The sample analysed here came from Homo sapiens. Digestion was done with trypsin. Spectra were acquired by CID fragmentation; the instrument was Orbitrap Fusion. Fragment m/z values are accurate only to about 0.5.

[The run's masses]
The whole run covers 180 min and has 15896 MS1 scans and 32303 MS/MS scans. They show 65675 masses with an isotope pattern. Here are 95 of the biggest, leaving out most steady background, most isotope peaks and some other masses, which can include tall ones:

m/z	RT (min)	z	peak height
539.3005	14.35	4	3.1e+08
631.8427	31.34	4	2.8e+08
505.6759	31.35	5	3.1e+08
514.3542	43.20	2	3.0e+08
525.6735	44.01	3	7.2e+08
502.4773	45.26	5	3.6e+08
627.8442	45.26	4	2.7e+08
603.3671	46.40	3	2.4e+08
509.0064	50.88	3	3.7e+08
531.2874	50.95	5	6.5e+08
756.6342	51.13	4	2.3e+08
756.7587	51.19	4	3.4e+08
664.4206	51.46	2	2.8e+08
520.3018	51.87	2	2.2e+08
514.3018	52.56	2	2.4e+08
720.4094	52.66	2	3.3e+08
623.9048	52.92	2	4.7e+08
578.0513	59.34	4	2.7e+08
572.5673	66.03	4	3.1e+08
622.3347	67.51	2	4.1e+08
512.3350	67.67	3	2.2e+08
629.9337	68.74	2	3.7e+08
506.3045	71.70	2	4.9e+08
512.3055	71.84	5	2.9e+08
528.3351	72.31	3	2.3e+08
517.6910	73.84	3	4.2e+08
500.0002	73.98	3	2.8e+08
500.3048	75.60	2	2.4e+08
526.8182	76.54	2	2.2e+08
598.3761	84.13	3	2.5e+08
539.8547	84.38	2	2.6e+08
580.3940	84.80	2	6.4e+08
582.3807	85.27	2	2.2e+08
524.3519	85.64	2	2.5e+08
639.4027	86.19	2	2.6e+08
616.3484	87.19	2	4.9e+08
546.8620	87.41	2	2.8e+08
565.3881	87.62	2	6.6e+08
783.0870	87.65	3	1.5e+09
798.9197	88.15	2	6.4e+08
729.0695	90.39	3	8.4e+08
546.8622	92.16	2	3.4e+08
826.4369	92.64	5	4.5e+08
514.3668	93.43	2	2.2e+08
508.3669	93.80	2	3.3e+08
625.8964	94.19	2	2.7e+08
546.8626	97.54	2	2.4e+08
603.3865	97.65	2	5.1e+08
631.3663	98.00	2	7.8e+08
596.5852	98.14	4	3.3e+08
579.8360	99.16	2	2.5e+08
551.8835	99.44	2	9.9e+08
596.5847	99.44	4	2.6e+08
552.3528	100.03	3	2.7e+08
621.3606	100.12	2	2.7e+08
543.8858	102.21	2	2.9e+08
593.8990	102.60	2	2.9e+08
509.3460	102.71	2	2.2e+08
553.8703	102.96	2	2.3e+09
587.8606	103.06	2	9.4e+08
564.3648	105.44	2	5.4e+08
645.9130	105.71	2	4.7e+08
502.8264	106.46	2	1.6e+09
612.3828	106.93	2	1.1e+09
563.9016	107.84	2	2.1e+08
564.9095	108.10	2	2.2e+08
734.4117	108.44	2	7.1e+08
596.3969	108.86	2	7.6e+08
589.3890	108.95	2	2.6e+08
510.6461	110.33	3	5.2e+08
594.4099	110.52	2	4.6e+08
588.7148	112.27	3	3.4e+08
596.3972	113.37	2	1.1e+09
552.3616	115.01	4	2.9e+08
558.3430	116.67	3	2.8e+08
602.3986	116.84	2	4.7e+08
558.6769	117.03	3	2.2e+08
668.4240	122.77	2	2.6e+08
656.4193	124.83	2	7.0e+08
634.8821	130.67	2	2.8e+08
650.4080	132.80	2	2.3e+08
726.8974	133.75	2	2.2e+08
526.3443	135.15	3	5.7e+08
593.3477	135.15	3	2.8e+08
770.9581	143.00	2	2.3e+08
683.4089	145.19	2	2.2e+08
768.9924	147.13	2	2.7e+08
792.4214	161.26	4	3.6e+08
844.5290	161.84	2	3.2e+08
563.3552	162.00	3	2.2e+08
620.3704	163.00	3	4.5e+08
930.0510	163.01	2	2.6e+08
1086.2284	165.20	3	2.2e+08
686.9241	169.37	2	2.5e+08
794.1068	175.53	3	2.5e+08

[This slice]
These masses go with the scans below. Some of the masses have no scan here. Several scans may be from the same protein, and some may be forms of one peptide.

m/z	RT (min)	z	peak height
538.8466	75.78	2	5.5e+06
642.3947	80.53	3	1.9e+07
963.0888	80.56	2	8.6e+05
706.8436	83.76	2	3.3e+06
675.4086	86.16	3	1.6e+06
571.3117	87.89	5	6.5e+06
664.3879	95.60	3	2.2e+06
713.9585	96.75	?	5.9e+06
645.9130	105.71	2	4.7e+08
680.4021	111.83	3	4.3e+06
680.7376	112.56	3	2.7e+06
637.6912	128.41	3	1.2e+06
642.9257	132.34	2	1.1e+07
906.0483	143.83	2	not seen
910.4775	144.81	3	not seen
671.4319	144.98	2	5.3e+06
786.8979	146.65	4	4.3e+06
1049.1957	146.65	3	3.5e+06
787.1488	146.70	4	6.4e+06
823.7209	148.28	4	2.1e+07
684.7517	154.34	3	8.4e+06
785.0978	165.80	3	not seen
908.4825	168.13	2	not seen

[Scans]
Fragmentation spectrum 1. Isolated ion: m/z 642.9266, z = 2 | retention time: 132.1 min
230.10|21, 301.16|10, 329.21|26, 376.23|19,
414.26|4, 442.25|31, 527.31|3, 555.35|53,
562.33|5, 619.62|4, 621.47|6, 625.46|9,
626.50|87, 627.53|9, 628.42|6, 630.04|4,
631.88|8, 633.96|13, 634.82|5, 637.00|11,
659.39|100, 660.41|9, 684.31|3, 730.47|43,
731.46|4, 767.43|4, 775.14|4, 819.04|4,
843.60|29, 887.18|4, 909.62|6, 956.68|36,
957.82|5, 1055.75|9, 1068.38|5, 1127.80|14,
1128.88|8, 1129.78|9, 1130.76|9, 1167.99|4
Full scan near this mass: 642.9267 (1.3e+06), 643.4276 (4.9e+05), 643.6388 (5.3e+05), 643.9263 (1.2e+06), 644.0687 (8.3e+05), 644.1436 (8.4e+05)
What each peak is: y1 (376.23), y2 (562.33), y3 (659.39), y4 (730.47), y5 (843.60), y6 (956.68), b1 (329.21), b2 (442.25), b3 (555.35), b4 (626.50), b6 (909.62), a1 (301.16), a2 (414.26), a3 (527.31), precursor-H2O(2+) (633.96), b4 iso1 (627.53), y3 iso1 (660.41), y4 iso1 (731.46), y6 iso1 (957.82)
Rank 1: (+229.16)-VILAPWK(+229.16) (99%)
From: Platelet endothelial cell adhesion molecule (PECAM1, P16284)

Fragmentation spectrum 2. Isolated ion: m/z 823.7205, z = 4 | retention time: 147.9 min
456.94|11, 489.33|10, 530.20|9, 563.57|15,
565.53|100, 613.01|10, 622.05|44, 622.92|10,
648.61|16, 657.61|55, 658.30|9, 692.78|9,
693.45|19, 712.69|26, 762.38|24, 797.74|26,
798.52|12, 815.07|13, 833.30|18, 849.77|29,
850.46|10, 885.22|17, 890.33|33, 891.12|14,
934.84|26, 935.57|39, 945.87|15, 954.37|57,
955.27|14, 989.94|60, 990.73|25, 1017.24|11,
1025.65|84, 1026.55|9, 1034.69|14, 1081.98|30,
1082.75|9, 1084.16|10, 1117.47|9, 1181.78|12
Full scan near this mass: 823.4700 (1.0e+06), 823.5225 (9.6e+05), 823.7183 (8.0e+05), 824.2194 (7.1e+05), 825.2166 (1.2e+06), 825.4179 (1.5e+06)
What each peak is: y2 (489.33), y8(2+) (563.57), y15(2+) (890.33), y16(2+) (954.37), y18(2+) (1025.65), y19(2+) (1081.98), y21(2+) (1181.78), b3 (530.20), b9(2+) (565.53), b10(2+) (622.05), b11(2+) (657.61), b15(2+) (849.77), b16(2+) (885.22), b17(2+) (934.84), b19(2+) (1034.69), b20(2+) (1084.16), y17(2+) or b18-H2O(2+) (989.94)
Rank 1: (+229.16)-QTASVTLQAIAAQNAAVQ(+0.98)AVNAHSNILK(+229.16) (45%) / (+229.16)-QTASVTLQAIAAQN(+0.98)AAVQAVNAHSNILK(+229.16) (15%) / (+229.16)-QTASVTLQAIAAQ(+0.98)NAAVQAVNAHSNILK(+229.16) (10%) / (+229.16)-QTASVTLQAIAAQNAAVQAVNAHSNILK(+229.16) selected as M+1 (5%)
From: MICOS complex subunit MIC60 (IMMT, Q16891), if the peptide is right

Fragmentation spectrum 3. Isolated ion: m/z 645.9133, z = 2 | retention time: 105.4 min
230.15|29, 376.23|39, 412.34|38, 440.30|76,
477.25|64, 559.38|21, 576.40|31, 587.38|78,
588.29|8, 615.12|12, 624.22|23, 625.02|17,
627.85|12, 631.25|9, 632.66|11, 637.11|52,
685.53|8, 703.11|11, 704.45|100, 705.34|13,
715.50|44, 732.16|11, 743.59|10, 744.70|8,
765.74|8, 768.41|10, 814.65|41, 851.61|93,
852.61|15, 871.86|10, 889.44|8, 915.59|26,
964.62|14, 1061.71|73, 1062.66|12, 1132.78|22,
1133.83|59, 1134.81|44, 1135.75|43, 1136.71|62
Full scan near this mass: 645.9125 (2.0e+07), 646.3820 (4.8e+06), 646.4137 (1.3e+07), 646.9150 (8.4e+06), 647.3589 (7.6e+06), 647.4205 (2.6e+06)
What each peak is: y1 (376.23), y2 (477.25), y3 (576.40), y5 (704.45), y6 (851.61), y7 (964.62), b2 (440.30), b3 (587.38), b5 (715.50), b6 (814.65), b7 (915.59), a2 (412.34), a3 or y3-NH3 (559.38), precursor-H2O(2+) (637.11), b3 iso1 (588.29), y5 iso1 (705.34), y6 iso1 (852.61)
Rank 1: (+229.16)-PLFGAVTK(+229.16) (99%)
From: Fibrillin-1 (FBN1, P35555)

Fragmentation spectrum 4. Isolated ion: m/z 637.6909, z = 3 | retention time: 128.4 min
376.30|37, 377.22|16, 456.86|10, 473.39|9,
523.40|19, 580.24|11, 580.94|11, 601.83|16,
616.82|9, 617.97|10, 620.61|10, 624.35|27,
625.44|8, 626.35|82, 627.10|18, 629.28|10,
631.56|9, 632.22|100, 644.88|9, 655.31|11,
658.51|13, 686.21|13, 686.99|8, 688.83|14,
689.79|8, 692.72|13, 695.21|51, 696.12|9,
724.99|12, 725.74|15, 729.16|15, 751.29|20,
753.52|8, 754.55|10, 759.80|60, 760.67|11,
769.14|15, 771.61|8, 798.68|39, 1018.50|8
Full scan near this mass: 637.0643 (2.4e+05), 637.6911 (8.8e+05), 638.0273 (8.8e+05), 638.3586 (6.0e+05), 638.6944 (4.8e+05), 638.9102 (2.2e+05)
What each peak is: y1 (376.30), y2 (523.40), y3 (624.35), y5(2+) (456.86), b4 (658.51), b5 (771.61), b8(2+) (580.24), b10(2+) (695.21), b5-H2O (753.52), b11-H2O(2+) (759.80), y3 iso1 (625.44)
Rank 1: (+229.16)-MIAIINNC(+57.02)QTFK(+229.16) (99%)
From: Exocyst complex component 3 (EXOC3, O60645)

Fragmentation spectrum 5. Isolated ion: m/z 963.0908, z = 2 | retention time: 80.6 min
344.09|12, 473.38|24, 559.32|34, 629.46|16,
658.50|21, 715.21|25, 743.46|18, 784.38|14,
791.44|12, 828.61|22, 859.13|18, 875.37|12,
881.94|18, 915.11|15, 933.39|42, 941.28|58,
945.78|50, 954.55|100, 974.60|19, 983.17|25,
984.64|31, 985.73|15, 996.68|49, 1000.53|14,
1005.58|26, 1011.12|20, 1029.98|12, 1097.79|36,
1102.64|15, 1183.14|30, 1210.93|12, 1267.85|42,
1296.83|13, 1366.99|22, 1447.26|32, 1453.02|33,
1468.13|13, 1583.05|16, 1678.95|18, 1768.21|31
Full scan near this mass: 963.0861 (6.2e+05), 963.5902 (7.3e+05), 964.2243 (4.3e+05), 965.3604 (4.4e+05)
What each peak is: y2 (473.38), y3 (629.46), y4 (743.46), y6 (984.64), y7 (1097.79), y8 (1210.93), y9 (1267.85), y10 (1366.99), y11 (1468.13), y12(2+) (791.44), b1 (344.09), b3 (559.32), b4 (658.50), b5 (715.21), b6 (828.61), b10 (1296.83), b11 (1453.02), precursor-H2O(2+) (954.55), y6 iso1 (985.73)
Rank 1: (+229.16)-NNTVGLIQLNRPK(+229.16) (99%)
From: Enoyl-CoA hydratase, mitochondrial (ECHS1, P30084)

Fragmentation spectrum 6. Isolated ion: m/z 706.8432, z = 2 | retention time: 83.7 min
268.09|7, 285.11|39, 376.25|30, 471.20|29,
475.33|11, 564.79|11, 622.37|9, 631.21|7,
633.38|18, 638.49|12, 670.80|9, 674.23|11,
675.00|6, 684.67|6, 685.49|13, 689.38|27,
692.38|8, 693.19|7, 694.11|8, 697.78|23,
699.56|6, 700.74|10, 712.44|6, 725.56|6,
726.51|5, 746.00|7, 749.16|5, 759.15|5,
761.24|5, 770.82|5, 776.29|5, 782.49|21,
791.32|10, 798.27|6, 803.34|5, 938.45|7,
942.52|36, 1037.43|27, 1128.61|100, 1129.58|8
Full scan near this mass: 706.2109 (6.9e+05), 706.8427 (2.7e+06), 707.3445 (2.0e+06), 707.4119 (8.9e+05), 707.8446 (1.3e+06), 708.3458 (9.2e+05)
What each peak is: y1 (376.25), y2 (475.33), y3 (622.37), y4 (782.49), y5 (942.52), y6 (1128.61), y6(2+) (564.79), y7(2+) (633.38), b2 (285.11), b3 (471.20), b4 (631.21), b5 (791.32), b6 (938.45), b7 (1037.43), b2-NH3 (268.09), precursor-H2O(2+) (697.78), y6 iso1 (1129.58)
Rank 1: FHWC(+57.02)C(+57.02)FVK(+229.16) (99%)
From: Protein Wnt-7b (WNT7B, P56706) (or a close relative)

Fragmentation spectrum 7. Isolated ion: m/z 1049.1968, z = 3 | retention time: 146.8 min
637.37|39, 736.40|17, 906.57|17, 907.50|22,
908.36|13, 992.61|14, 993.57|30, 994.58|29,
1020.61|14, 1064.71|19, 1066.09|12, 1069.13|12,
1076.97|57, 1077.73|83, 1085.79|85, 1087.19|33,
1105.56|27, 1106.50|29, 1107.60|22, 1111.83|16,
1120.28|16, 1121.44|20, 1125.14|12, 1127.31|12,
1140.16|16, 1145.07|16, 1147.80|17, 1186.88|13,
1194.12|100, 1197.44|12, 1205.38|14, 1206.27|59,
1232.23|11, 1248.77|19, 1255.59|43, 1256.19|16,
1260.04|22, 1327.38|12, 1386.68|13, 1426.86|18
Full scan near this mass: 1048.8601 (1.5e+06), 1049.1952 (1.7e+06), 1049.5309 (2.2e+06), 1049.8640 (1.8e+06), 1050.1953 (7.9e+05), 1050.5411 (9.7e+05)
What each peak is: y3 (637.37), y4 (736.40), y6 (906.57), y7 (993.57), y8 (1106.50), y16(2+) (1020.61), b7 (992.61), b8 (1105.56), b18(2+) (1120.28), b20(2+) (1205.38), y17(2+) or b17(2+) (1076.97), y8 iso1 (1107.60)
Rank 1: (+229.16)-TGPC(+57.02)FTVISNQMC(+57.02)QGQLSGIVC(+57.02)TK(+229.16) selected as M+1 (65%) / (+229.16)-TGPC(+57.02)FTVISNQMC(+57.02)Q(+0.98)GQLSGIVC(+57.02)TK(+229.16) (5%) / (+229.16)-TGPC(+57.02)FTVISNQ(+0.98)MC(+57.02)QGQLSGIVC(+57.02)TK(+229.16) (5%) / (+229.16)-TGPC(+57.02)FTVISN(+0.98)QMC(+57.02)QGQLSGIVC(+57.02)TK(+229.16) (5%)
From: Fibrillin-1 (FBN1, P35555)

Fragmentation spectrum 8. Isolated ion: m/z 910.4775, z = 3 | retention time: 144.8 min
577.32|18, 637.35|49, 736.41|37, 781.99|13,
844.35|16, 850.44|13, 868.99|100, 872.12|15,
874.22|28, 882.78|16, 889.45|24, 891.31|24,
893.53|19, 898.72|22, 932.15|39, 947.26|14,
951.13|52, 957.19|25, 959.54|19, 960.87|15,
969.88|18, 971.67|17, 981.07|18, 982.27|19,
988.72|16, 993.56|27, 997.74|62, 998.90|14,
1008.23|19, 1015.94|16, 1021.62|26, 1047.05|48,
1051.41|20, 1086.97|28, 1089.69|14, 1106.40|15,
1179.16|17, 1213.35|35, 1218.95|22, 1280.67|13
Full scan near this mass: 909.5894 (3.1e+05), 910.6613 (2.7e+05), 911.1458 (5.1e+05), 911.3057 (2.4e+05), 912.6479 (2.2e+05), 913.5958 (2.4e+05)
What each peak is: y3 (637.35), y4 (736.41), y7 (993.56), b3 (577.32), b13(2+) (868.99), b16(2+) (997.74), b17(2+) (1047.05), y6-NH3 (889.45), b15-H2O(2+) (932.15), b16-H2O(2+) (988.72)
Rank 1: (+229.16)-FTVISNQMC(+57.02)QGQLSGIVC(+57.02)TK(+229.16) (90%)
From: Fibrillin-1 (FBN1, P35555)

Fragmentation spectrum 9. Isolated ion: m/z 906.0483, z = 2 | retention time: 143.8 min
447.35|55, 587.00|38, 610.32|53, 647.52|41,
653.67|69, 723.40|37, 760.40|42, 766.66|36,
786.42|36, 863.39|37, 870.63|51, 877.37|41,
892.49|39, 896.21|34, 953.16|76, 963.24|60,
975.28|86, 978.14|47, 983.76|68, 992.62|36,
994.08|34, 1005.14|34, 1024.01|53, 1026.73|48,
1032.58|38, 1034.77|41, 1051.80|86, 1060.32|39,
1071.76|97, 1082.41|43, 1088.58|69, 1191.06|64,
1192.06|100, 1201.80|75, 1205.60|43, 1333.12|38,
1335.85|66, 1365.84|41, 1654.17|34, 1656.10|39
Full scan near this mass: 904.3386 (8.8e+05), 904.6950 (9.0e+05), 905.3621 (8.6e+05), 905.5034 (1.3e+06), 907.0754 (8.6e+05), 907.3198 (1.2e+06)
What each peak is: y2 (447.35), y3 (610.32), y4 (723.40), y8 (1051.80), y12 (1335.85), b5 (647.52), b6 (760.40), b10 (1088.58), b11 (1201.80)
Rank 1: (+229.16)-FVGGGIGGTILYAK(+229.16) (99%)
From: MICOS complex subunit MIC60 (IMMT, Q16891)

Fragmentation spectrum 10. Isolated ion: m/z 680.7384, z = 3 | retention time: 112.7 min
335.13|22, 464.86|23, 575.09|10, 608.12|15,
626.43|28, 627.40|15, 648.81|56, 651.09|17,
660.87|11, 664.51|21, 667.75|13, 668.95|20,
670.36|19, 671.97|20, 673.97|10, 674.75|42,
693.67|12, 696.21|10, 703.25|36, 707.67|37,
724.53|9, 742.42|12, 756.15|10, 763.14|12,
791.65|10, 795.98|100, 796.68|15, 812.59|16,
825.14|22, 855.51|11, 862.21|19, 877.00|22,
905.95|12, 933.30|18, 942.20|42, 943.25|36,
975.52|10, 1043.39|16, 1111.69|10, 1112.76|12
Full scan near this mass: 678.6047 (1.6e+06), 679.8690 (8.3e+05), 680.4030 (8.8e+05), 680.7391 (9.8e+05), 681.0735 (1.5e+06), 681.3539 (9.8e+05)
What each peak is: y6 (626.43), y10 (1111.69), y14(2+) (763.14), y15(2+) (812.59), y16(2+) (862.21), b7(2+) (464.86), b10(2+) (651.09), b11(2+) (707.67), b12(2+) (756.15), b15(2+) (877.00), b16(2+) (933.30), precursor-H2O(3+) (674.75), y6 iso1 (627.40)
Rank 1: (+229.16)-SVVGISRPFQIPPGSLR selected as M+1 (99%)
From: Inositol polyphosphate 5-phosphatase K (INPP5K, Q9BT40)

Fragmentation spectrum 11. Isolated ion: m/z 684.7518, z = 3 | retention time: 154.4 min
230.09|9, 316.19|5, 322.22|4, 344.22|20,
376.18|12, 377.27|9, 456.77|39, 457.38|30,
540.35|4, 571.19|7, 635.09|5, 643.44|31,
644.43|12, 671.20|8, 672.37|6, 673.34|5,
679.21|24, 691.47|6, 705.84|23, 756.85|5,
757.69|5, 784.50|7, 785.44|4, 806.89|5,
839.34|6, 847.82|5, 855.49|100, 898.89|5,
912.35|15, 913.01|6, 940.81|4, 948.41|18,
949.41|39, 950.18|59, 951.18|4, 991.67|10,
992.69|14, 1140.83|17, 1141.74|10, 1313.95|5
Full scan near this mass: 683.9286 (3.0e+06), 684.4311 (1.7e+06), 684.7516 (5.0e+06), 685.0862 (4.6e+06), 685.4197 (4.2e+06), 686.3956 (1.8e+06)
What each peak is: y1 (376.18), y4 (643.44), y4(2+) (322.22), y6 (912.35), y6(2+) (456.77), y9(2+) (635.09), y10(2+) (691.47), y11(2+) (756.85), y12(2+) (806.89), y13(2+) (855.49), b1 (344.22), b3 (540.35), b4 (671.20), b5 (784.50), b8 (1140.83), b10(2+) (705.84), b13(2+) (839.34), a1 (316.19), y4 iso1 (644.43), b5 iso1 (785.44), b8 iso1 (1141.74)
Rank 1: (+229.16)-NPVMILNELRPGLK(+229.16) (99%)
From: Double-stranded RNA-specific editase 1 (ADARB1, P78563)

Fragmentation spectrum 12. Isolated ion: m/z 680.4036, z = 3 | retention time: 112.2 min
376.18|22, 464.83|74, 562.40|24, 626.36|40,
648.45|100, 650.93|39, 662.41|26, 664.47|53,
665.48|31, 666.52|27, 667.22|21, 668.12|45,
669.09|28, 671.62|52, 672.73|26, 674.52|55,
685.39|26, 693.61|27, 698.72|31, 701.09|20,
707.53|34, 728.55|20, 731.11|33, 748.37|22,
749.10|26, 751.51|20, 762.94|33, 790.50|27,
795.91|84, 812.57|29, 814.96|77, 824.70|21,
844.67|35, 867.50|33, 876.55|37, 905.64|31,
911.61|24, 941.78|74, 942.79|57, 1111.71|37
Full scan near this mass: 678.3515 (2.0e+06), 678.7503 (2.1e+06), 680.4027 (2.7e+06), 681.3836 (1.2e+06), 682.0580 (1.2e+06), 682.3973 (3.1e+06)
What each peak is: y6 (626.36), y8 (867.50), y10 (1111.71), y14(2+) (762.94), y15(2+) (812.57), b5 (685.39), b7(2+) (464.83), b10(2+) (650.93), b11(2+) (707.53), b15(2+) (876.55), b7-NH3 (911.61), precursor-H2O(3+) (674.52)
Rank 1: (+229.16)-SVVGISRPFQIPPGSLR (99%)
From: Inositol polyphosphate 5-phosphatase K (INPP5K, Q9BT40)

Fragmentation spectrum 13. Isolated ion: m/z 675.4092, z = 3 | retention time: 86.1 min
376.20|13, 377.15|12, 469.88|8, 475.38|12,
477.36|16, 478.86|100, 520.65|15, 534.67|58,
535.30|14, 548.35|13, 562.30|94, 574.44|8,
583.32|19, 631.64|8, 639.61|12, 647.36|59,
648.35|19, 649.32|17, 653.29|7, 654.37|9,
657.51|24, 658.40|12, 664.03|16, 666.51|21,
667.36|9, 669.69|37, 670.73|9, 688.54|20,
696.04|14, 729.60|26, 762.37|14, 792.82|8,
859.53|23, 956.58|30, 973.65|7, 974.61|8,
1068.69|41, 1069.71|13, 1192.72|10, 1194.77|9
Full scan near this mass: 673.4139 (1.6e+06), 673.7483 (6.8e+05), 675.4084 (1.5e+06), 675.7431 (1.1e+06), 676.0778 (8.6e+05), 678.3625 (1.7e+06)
What each peak is: y1 (376.20), y2 (477.36), y3 (548.35), y5 (762.37), y6 (859.53), y7 (956.58), y7(2+) (478.86), b4 (729.60), b7 (1068.69), b7(2+) (534.67), b8(2+) (583.32), b10(2+) (688.54), y7-H2O(2+) (469.88), y10-H2O(2+) (639.61), y11-H2O(2+) (696.04), b8-H2O(2+) (574.44), precursor-H2O(3+) (669.69), b7 iso1 (1069.71)
Rank 1: (+229.16)-RMVIPNQPPLTATK(+229.16) (99%)
From: Lipoma-preferred partner (LPP, Q93052)

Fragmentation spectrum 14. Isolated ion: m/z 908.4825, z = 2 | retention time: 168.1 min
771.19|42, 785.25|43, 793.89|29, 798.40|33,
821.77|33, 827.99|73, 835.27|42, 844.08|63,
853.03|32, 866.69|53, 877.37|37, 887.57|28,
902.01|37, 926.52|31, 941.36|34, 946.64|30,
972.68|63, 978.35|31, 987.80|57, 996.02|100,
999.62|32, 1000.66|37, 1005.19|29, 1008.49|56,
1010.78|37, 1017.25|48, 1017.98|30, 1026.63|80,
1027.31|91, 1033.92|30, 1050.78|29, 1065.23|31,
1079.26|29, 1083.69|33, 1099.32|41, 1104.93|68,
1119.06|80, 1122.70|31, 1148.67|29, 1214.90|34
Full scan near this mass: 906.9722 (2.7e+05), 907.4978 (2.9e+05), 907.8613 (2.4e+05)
What each peak is: -
Rank 1: not identified

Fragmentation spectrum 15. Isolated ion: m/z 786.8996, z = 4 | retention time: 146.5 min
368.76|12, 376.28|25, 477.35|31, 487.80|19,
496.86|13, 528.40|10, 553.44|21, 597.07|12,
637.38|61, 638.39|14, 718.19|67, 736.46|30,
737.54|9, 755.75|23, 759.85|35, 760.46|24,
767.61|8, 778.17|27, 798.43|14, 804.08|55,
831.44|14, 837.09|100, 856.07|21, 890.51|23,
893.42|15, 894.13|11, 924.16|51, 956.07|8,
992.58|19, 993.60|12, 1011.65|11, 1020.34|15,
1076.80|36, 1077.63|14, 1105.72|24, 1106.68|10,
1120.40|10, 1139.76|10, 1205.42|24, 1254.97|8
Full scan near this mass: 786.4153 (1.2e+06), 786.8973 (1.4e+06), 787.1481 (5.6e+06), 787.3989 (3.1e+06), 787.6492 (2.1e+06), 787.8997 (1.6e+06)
Relative to scan 8, this peptide measures about 415.16 Da heavier. Shared peaks include scan 8's y3, y4 and y7. Shifted by that mass, divided by the ion's charge: scan 8's b3 to 992.58 (b7 here), b13(2+) to 1076.80 (b17(2+) here), b16(2+) to 1205.42 (b20(2+) here), b17(2+) to 1254.97 (b21(2+) here).
What each peak is: y1 (376.28), y2 (477.35), y3 (637.38), y4 (736.46), y4(2+) (368.76), y7 (993.60), y8 (1106.68), y13(2+) (856.07), b6 (893.42), b7 (992.58), b8 (1105.72), b8(2+) (553.44), b15(2+) (956.07), b17(2+) (1076.80), b18(2+) (1120.40), b20(2+) (1205.42), b21(2+) (1254.97), y5-H2O (831.44), b19-H2O(2+) (1139.76), b16(2+) or y16(2+) (1020.34), y3 iso1 (638.39), y4 iso1 (737.54)
Rank 1: (+229.16)-TGPC(+57.02)FTVISNQMC(+57.02)QGQLSGIVC(+57.02)TK(+229.16) (90%)
From: Fibrillin-1 (FBN1, P35555)

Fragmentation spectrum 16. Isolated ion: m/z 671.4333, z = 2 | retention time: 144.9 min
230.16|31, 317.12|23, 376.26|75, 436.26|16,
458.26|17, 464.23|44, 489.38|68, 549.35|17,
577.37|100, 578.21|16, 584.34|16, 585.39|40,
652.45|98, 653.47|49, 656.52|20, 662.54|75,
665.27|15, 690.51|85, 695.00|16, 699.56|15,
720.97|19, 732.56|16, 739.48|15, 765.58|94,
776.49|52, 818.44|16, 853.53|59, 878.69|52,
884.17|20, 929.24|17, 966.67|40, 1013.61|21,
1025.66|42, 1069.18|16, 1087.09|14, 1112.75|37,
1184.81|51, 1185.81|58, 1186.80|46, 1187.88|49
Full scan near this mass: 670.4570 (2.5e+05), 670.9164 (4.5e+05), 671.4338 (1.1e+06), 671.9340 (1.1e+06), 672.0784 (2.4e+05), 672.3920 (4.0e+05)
What each peak is: y1 (376.26), y2 (489.38), y3 (652.45), y4 (765.58), y5 (878.69), y6 (1025.66), b1 (317.12), b2 (464.23), b3 (577.37), b4 (690.51), b5 (853.53), b6 (966.67), a2 (436.26), a3 (549.35), precursor-H2O(2+) (662.54), b3 iso1 (578.21), y3 iso1 (653.47)
Rank 1: (+229.16)-SFIIYLK(+229.16) (99%)
From: P2Y purinoceptor 14 (P2RY14, Q15391)

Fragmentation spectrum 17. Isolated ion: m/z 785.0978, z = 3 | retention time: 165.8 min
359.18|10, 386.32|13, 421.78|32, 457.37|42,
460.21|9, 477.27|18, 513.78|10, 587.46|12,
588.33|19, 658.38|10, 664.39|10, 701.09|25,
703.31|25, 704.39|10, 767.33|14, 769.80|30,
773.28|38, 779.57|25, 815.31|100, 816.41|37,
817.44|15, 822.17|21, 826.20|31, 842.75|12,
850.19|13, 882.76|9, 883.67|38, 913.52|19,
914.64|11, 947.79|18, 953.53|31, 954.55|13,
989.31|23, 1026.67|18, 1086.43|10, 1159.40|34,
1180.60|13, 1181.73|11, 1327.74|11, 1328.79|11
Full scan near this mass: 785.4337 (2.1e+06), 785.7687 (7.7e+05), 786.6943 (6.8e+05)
What each peak is: y3 (359.18), y4 (460.21), y5 (588.33), y6 (703.31), y7 (816.41), y8 (953.53), y8(2+) (477.27), y10 (1180.60), y11 (1327.74), y11(2+) (664.39), b5 (658.38), b6(2+) (386.32), b7(2+) (421.78), b8 (913.52), b8(2+) (457.37), b9 (1026.67), b9(2+) (513.78), b12(2+) (701.09), b13(2+) (769.80), b14(2+) (826.20), b15(2+) (883.67), b16(2+) (947.79), b10(2+) or b4 (587.46), y6 iso1 (704.39), y7 iso1 (817.44), b8 iso1 (914.64), y8 iso1 (954.55), y10 iso1 (1181.73), y11 iso1 (1328.79)
Rank 1: (+229.16)-AAQSALAAIFNLHLDQTPSR (99%)
From: Double-stranded RNA-specific editase 1 (ADARB1, P78563)

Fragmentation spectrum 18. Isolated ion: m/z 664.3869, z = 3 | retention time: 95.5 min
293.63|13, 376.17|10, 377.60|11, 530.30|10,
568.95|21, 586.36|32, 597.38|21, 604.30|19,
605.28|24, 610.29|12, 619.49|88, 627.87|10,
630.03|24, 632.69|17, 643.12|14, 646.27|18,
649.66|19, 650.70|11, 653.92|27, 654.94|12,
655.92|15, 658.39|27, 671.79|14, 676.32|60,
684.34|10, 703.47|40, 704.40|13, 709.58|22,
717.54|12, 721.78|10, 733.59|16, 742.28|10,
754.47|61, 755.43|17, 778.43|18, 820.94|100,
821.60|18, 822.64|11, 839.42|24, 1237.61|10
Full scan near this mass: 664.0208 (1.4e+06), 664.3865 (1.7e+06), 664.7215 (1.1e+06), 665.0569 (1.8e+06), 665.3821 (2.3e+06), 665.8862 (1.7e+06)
What each peak is: y1 (376.17), y3 (586.36), y3(2+) (293.63), y5 (754.47), y9(2+) (632.69), y10(2+) (676.32), b8(2+) (568.95), b9 (1237.61), b9(2+) (619.49), b11(2+) (703.47), b9-H2O(2+) (610.29), precursor-H2O(3+) (658.39), y5 iso1 (755.43)
Rank 1: (+229.16)-RPTGSFNFTPAPLK(+229.16) (99%)
From: CNK3/IPCEF1 fusion protein (CNK3/IPCEF1, G9CGD6) (or a close relative)

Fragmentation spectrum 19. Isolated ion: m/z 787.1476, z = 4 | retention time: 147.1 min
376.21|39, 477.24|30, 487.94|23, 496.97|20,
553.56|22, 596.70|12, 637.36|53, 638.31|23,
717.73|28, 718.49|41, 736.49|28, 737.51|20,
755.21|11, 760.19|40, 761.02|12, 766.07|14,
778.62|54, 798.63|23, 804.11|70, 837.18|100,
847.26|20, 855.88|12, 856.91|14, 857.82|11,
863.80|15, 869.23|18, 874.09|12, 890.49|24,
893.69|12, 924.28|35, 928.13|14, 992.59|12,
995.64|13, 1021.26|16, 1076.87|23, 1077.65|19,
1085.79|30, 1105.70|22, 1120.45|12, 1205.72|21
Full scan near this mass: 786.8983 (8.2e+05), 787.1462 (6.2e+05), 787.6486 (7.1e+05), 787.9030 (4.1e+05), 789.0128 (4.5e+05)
What each peak is: y1 (376.21), y2 (477.24), y3 (637.36), y4 (736.49), y13(2+) (855.88), y16(2+) (1021.26), b7 (992.59), b8 (1105.70), b13(2+) (863.80), b14(2+) (928.13), b17(2+) (1076.87), b18(2+) (1120.45), b20(2+) (1205.72), y3 iso1 (638.31)
Rank 1: (+229.16)-TGPC(+57.02)FTVISNQ(+0.98)MC(+57.02)QGQLSGIVC(+57.02)TK(+229.16) (45%) / (+229.16)-TGPC(+57.02)FTVISN(+0.98)QMC(+57.02)QGQLSGIVC(+57.02)TK(+229.16) (35%)
The doubt is over which residue is modified.
From: Fibrillin-1 (FBN1, P35555), if the peptide is right

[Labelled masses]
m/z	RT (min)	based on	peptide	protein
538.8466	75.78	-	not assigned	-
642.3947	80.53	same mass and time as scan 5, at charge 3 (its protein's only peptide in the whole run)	(+229.16)-NNTVGLIQLNRPK(+229.16)	ECHS1 (rests on one peptide)
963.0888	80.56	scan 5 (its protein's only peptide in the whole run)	(+229.16)-NNTVGLIQLNRPK(+229.16)	ECHS1 (rests on one peptide)
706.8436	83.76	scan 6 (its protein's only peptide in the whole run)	FHWC(+57.02)C(+57.02)FVK(+229.16)	WNT7B (or a close relative) (rests on one peptide)
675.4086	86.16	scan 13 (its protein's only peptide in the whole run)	(+229.16)-RMVIPNQPPLTATK(+229.16)	LPP (rests on one peptide)
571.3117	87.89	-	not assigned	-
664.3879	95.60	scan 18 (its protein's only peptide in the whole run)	(+229.16)-RPTGSFNFTPAPLK(+229.16)	CNK3/IPCEF1 (or a close relative) (rests on one peptide)
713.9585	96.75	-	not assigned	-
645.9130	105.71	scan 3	(+229.16)-PLFGAVTK(+229.16)	FBN1
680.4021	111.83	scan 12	(+229.16)-SVVGISRPFQIPPGSLR	INPP5K
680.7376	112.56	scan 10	(+229.16)-SVVGISRPFQIPPGSLR selected as M+1	INPP5K
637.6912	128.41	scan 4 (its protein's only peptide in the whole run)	(+229.16)-MIAIINNC(+57.02)QTFK(+229.16)	EXOC3 (rests on one peptide)
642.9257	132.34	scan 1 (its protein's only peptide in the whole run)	(+229.16)-VILAPWK(+229.16)	PECAM1 (rests on one peptide)
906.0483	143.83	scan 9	(+229.16)-FVGGGIGGTILYAK(+229.16)	IMMT
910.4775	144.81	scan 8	(+229.16)-FTVISNQMC(+57.02)QGQLSGIVC(+57.02)TK(+229.16)	FBN1
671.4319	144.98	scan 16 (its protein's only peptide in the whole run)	(+229.16)-SFIIYLK(+229.16)	P2RY14 (rests on one peptide)
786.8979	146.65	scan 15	(+229.16)-TGPC(+57.02)FTVISNQMC(+57.02)QGQLSGIVC(+57.02)TK(+229.16)	FBN1
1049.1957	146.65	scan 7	(+229.16)-TGPC(+57.02)FTVISNQMC(+57.02)QGQLSGIVC(+57.02)TK(+229.16) selected as M+1 (modification uncertain)	FBN1
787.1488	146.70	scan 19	(+229.16)-TGPC(+57.02)FTVISNQ(+0.98)MC(+57.02)QGQLSGIVC(+57.02)TK(+229.16) (only a guess)	FBN1, if the peptide is right
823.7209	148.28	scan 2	(+229.16)-QTASVTLQAIAAQNAAVQ(+0.98)AVNAHSNILK(+229.16) (only a guess)	IMMT, if the peptide is right
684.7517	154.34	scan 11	(+229.16)-NPVMILNELRPGLK(+229.16)	ADARB1
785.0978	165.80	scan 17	(+229.16)-AAQSALAAIFNLHLDQTPSR	ADARB1
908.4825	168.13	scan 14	not assigned	-

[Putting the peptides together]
- Scans 3, 7, 8 and 15: 3 peptides of Fibrillin-1 (FBN1, P35555). These scans cover residues 183-206 and 673-680 of its 2871 residues. Scan 19 may belong here too.
- Scans 11 and 17: 2 peptides of Double-stranded RNA-specific editase 1 (ADARB1, P78563). These scans cover residues 235-248 and 288-307 of its 741 residues.